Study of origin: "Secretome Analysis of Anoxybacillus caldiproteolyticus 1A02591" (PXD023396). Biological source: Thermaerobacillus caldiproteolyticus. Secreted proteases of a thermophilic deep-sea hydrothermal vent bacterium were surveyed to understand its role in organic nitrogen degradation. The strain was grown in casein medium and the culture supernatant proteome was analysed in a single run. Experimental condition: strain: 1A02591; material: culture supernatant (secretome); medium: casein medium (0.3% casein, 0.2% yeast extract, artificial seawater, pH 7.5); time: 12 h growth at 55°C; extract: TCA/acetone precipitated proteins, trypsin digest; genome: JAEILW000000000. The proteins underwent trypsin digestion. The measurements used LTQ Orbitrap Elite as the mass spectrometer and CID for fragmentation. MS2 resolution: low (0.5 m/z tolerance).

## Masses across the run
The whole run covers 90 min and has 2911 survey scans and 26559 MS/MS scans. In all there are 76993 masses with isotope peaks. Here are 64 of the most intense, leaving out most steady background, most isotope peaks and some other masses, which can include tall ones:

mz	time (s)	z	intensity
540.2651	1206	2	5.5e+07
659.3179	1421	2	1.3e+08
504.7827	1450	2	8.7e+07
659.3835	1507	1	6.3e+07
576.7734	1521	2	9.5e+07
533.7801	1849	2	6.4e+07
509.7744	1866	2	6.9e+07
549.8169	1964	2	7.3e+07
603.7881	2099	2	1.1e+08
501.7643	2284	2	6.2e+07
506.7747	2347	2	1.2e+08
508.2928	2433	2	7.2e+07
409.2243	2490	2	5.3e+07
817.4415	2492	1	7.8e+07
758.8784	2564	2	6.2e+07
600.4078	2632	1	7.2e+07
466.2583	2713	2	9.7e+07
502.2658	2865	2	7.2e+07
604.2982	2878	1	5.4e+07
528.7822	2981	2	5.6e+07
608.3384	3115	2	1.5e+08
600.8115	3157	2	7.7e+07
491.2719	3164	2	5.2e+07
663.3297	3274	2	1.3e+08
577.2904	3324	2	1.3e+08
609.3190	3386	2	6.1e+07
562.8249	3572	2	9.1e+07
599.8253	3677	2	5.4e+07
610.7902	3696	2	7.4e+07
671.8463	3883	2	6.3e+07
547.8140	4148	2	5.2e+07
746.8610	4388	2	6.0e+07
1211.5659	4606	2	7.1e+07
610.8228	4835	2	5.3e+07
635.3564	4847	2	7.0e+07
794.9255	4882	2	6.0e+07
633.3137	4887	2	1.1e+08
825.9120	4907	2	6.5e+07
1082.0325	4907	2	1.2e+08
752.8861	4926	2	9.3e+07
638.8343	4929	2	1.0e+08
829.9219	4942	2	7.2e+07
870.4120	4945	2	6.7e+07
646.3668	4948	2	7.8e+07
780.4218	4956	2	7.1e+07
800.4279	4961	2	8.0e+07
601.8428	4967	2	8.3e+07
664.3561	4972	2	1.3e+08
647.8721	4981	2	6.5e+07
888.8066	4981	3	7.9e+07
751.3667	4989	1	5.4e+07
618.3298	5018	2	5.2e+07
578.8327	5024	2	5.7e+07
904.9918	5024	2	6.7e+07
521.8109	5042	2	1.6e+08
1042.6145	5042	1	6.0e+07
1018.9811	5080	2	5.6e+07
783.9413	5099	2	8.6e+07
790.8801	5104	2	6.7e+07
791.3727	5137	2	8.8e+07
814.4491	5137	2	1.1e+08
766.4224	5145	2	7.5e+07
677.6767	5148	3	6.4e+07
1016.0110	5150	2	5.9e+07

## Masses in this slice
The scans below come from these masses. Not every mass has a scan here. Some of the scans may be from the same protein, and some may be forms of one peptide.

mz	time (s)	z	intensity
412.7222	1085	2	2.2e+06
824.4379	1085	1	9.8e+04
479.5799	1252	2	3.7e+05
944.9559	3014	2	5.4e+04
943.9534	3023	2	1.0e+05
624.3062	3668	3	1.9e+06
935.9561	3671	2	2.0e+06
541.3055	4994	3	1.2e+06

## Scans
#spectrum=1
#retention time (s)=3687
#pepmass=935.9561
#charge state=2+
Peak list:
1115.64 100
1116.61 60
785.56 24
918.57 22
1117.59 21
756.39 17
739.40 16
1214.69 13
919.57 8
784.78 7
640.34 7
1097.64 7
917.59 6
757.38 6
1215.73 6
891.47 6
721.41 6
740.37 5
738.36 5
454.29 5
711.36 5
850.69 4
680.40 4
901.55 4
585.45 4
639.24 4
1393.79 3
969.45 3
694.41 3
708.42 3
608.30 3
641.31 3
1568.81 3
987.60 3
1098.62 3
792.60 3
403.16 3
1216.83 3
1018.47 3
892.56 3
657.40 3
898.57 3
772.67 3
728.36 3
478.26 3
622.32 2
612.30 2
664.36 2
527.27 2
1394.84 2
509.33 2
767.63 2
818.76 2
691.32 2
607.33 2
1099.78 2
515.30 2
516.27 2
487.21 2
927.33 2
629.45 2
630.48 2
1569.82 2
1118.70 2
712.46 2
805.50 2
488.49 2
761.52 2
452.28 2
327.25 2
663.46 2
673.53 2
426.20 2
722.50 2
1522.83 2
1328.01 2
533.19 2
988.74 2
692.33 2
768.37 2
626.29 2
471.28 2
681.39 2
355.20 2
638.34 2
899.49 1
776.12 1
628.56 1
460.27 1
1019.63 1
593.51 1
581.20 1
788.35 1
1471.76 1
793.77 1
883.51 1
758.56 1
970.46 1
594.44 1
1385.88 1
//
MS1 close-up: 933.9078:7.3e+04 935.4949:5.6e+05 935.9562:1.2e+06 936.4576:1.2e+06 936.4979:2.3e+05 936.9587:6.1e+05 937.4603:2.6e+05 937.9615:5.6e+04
Peptide candidates:
  GNMPSGLVPPEKADEMAK	0.99
Protein: Cytochrome c550 (HNR31_000263, A0A7V9Z3U3, Thermaerobacillus caldiproteolyticus)
Fragment matches:
y10	1115.64
y10 iso1	1116.61
b8	756.39
b8-NH3	739.40
y11	1214.69
b7-NH3	640.34
y10-H2O	1097.64
b8 iso1	757.38
y11 iso1	1215.73
b8-NH3 iso1	740.37
b8-H2O	738.36
y16++	850.69
b7-H2O	639.24
b14	1393.79
b7-NH3 iso1	641.31
y15	1568.81
y7	792.60
y9	1018.47
b7	657.40
a8	728.36
y4	478.26
y6	664.36
b6-NH3	527.27
b14 iso1	1394.84
y15 iso1	1569.82
y9 iso1	1019.63
y7 iso1	793.77

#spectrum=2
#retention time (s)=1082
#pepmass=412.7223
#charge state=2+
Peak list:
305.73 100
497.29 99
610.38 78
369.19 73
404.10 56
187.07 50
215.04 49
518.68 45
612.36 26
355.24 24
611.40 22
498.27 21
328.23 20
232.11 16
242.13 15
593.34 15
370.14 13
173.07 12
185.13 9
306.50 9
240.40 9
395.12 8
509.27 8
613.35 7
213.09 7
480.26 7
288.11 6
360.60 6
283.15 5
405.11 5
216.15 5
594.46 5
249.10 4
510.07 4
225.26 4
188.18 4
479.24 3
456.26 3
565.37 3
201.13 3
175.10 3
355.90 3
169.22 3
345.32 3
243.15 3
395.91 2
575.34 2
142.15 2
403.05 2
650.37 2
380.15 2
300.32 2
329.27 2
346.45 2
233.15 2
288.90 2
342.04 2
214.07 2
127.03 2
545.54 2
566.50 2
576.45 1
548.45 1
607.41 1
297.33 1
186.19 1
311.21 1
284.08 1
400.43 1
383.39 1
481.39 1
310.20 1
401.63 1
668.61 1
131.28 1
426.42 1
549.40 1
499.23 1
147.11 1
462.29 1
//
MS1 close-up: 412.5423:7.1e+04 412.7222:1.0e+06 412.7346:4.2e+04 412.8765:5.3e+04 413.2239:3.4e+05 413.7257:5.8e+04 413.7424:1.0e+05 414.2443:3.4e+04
Peptide candidates:
  DVIQHGR	0.99
Protein: Cytochrome c550 (HNR31_000263, A0A7V9Z3U3, Thermaerobacillus caldiproteolyticus)
Fragment matches:
y5++	305.73
y4	497.29
y5	610.38
y3	369.19
p-H2O++	404.10
a2	187.07
b2	215.04
y6++	355.24
y5 iso1	611.40
y4 iso1	498.27
b3	328.23
y2	232.11
b5	593.34
y3 iso1	370.14
y4-NH3	480.26
b5 iso1	594.46
y4-H2O	479.24
b4	456.26
a5	565.37
y1	175.10
b5-H2O	575.34
b6	650.37
a3	300.32
y4-NH3 iso1	481.39

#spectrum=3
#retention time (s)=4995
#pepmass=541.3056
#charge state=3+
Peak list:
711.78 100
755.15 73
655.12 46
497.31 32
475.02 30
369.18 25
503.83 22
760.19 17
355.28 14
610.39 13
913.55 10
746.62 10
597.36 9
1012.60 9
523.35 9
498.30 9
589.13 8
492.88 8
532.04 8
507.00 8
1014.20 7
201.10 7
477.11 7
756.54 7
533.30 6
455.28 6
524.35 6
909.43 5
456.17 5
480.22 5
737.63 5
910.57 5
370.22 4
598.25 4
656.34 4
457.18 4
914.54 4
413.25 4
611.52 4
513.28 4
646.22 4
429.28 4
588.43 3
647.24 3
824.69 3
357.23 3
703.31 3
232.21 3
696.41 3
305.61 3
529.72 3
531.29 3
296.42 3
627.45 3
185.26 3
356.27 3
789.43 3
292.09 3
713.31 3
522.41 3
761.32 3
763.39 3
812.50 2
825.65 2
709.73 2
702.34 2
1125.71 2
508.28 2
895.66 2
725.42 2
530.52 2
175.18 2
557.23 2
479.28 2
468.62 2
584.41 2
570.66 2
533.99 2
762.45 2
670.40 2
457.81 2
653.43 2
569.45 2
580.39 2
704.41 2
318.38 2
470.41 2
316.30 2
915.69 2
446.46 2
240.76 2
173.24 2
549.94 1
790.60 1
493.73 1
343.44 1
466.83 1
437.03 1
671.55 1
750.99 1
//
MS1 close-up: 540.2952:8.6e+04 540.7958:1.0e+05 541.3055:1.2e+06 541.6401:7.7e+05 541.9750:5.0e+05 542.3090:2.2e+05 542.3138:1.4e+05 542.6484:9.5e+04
Compared with scan 2, this peptide measures about 797.46 Da heavier. Shared peaks include scan 2's y1, y2, y3, y4, y5 and y6++. Shifted by that mass: that scan's b2 to 1012.60 (b9 here), b3 to 1125.71 (b10 here).
Peptide candidates:
  LSLDQIKDVIQHGR	0.99
Protein: Cytochrome c550 (HNR31_000263, A0A7V9Z3U3, Thermaerobacillus caldiproteolyticus)
Fragment matches:
y12++	711.78
y13++	755.15
y11++	655.12
y4	497.31
y12+++	475.02
y3	369.18
y13+++	503.83
y6++	355.28
y5	610.39
b8	913.55
y10++	597.36
b9	1012.60
y4 iso1	498.30
b9++	507.00
b2	201.10
y4-NH3	480.22
y3 iso1	370.22
b8 iso1	914.54
y5 iso1	611.52
b4	429.28
y2	232.21
b11++	627.45
b10	1125.71
y1	175.18

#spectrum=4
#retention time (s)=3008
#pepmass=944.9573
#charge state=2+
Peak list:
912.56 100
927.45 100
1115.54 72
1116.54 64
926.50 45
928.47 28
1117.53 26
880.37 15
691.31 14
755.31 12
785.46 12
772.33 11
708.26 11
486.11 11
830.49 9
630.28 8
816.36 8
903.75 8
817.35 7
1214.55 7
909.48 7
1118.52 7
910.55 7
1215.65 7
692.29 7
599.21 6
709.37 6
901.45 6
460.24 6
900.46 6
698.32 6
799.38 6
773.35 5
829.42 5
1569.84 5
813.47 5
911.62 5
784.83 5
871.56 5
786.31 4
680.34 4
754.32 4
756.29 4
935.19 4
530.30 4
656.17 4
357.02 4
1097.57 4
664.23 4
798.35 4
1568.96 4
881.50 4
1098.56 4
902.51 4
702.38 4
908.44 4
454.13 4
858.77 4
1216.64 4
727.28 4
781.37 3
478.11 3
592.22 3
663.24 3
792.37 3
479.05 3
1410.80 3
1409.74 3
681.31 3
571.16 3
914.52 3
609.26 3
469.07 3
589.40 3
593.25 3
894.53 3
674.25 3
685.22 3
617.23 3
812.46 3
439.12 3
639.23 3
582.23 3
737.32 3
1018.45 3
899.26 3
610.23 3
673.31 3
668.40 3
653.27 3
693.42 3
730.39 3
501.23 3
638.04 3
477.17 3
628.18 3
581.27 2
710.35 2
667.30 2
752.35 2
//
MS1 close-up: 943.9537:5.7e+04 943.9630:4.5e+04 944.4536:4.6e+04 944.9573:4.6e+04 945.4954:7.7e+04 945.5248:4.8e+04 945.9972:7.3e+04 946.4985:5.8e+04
Peptide candidates:
  GNM(+15.99)PSGLVPPEKADEMAK selected as M+2	0.99
Protein: Cytochrome c550 (HNR31_000263, A0A7V9Z3U3, Thermaerobacillus caldiproteolyticus)
Fragment matches:
y10	1115.54
y10 iso1	1116.54
b8-NH3	755.31
b8	772.33
b5-NH3	486.11
y11	1214.55
y11 iso1	1215.65
y4-H2O	460.24
b8 iso1	773.35
b8-H2O	754.32
b8-NH3 iso1	756.29
b7-NH3	656.17
y10-H2O	1097.57
y6	664.23
y4	478.11
y7	792.37
b14 iso1	1410.80
b14	1409.74
y9	1018.45
b7	673.31

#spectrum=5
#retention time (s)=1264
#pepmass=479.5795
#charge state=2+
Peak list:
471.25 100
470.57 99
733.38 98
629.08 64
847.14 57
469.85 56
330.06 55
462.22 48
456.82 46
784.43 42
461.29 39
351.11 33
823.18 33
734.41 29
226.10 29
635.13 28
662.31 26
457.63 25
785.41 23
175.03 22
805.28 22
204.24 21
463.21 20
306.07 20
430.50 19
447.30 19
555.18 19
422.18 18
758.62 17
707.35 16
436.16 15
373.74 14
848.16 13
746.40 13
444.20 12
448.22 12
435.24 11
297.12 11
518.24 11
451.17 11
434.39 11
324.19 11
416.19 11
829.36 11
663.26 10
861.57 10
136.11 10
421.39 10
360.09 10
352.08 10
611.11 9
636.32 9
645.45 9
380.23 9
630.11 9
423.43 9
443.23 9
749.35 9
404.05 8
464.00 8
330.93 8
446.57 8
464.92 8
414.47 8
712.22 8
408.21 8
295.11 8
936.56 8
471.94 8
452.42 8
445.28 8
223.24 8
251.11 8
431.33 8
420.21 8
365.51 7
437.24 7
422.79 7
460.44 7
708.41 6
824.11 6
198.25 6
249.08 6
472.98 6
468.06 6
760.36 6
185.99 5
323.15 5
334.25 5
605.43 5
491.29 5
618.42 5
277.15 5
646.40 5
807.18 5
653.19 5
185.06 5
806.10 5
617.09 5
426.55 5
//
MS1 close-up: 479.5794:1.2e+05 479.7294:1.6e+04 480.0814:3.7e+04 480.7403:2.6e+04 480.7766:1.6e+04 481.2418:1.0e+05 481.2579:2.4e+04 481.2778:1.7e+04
Peptide candidates: not identified

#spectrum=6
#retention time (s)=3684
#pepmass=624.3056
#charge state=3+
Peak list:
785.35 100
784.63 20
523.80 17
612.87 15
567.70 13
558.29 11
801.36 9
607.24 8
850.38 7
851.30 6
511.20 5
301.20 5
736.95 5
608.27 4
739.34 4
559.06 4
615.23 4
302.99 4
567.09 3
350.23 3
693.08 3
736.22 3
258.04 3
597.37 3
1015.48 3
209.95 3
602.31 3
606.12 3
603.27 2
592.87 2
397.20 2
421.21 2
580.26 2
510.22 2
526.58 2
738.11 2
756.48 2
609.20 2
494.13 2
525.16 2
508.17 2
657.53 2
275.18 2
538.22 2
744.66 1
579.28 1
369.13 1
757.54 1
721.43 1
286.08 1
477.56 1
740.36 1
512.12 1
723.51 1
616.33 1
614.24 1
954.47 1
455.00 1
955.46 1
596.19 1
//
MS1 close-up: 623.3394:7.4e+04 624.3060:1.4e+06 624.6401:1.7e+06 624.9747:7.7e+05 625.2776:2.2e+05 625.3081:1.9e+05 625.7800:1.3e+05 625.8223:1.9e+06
Peptide candidates:
  GNMPSGLVPPEKADEMAK	0.99
Protein: Cytochrome c550 (HNR31_000263, A0A7V9Z3U3, Thermaerobacillus caldiproteolyticus)
Fragment matches:
y15++	785.35
y15+++	523.80
y16+++	567.70
y10++	558.29
y16++	850.38
b8-NH3	739.34
b3	302.99
y13++	693.08
b8-NH3 iso1	740.36

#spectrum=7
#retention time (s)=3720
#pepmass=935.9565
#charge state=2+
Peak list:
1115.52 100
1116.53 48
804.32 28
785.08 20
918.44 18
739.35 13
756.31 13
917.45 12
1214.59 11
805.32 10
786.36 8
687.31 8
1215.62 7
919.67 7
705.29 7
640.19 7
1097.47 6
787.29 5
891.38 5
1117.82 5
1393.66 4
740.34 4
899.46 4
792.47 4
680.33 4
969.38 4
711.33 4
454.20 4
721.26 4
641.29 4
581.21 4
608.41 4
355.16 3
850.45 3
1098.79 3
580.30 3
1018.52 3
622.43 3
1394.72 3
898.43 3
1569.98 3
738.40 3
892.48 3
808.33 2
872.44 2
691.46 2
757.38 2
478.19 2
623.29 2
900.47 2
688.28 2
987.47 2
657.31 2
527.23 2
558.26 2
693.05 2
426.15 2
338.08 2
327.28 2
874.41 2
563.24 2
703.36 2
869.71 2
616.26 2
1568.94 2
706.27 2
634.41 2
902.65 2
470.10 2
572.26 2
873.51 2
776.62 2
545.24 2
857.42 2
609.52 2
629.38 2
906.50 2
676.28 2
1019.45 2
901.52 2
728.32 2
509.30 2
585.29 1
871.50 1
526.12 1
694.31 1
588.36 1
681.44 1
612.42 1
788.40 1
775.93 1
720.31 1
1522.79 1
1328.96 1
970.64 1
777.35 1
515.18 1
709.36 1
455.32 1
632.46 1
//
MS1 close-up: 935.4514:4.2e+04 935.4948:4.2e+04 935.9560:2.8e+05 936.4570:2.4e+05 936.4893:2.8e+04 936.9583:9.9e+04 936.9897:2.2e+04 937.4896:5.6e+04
The same precursor as scan 1. The peaks in common include scan 1's b8, b14, y4, y7, y9, y10, y11 and y16++.
Peptide candidates:
  GNMPSGLVPPEKADEMAK	0.99
Protein: Cytochrome c550 (HNR31_000263, A0A7V9Z3U3, Thermaerobacillus caldiproteolyticus)
Fragment matches:
y10	1115.52
y10 iso1	1116.53
y15++	785.08
b8-NH3	739.35
b8	756.31
y11	1214.59
y11 iso1	1215.62
b7-NH3	640.19
y10-H2O	1097.47
b14	1393.66
b8-NH3 iso1	740.34
y7	792.47
b7-NH3 iso1	641.29
y16++	850.45
y9	1018.52
b14 iso1	1394.72
b8-H2O	738.40
b8 iso1	757.38
y4	478.19
b7	657.31
b6-NH3	527.23
y10++	558.26
y9 iso1	1019.45

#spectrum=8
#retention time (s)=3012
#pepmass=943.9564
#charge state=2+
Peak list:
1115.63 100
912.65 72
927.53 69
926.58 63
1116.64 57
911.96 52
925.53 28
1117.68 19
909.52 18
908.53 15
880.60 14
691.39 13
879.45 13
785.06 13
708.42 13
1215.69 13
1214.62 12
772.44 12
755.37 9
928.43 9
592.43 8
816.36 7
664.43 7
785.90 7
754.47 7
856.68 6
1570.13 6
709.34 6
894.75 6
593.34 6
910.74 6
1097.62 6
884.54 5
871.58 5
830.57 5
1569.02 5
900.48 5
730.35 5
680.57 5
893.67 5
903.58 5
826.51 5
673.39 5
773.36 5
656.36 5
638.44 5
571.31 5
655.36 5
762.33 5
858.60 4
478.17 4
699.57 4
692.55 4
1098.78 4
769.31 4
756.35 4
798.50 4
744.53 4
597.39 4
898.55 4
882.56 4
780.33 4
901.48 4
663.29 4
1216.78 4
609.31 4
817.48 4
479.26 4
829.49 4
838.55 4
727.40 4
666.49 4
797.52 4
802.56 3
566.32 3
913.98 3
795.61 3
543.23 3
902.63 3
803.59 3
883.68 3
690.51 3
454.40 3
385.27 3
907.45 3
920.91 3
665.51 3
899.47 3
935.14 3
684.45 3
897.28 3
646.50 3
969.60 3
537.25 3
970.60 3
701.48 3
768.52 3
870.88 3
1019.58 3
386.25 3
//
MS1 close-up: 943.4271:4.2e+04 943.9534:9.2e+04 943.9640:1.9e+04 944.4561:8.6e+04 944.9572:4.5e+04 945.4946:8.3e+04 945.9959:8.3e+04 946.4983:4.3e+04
Compared with scan 7, this peptide measures about 16.00 Da heavier. The peaks in common include scan 7's y4, y10, y11 and y15++. Moved by the same mass: scan 7's b7 to 673.39, b8 to 772.44.
Peptide candidates:
  GNM(+15.99)PSGLVPPEKADEMAK	0.99
Protein: Cytochrome c550 (HNR31_000263, A0A7V9Z3U3, Thermaerobacillus caldiproteolyticus)
Fragment matches:
y10	1115.63
y10 iso1	1116.64
y15++	785.06
y11	1214.62
b8	772.44
b8-NH3	755.37
b8-H2O	754.47
y10-H2O	1097.62
y8-H2O	903.58
b7	673.39
b8 iso1	773.36
b7-NH3	656.36
b7-H2O	655.36
y4	478.17
y10-H2O iso1	1098.78
b8-NH3 iso1	756.35
a8	744.53
b6-NH3	543.23

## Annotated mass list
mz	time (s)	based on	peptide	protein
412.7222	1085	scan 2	DVIQHGR	Cytochrome c550 (A0A7V9Z3U3)
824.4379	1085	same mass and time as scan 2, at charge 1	DVIQHGR	Cytochrome c550 (A0A7V9Z3U3)
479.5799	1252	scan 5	not assigned	-
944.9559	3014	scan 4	GNM(+15.99)PSGLVPPEKADEMAK selected as M+2	Cytochrome c550 (A0A7V9Z3U3)
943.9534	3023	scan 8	GNM(+15.99)PSGLVPPEKADEMAK	Cytochrome c550 (A0A7V9Z3U3)
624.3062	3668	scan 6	GNMPSGLVPPEKADEMAK	Cytochrome c550 (A0A7V9Z3U3)
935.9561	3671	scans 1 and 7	GNMPSGLVPPEKADEMAK	Cytochrome c550 (A0A7V9Z3U3)
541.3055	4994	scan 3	LSLDQIKDVIQHGR	Cytochrome c550 (A0A7V9Z3U3)

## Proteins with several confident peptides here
- Scans 1, 2, 3, 4, 6, 7 and 8: 3 peptides of Cytochrome c550 (HNR31_000263, A0A7V9Z3U3, Thermaerobacillus caldiproteolyticus). These scans cover residues 83-114 of its 120 residues.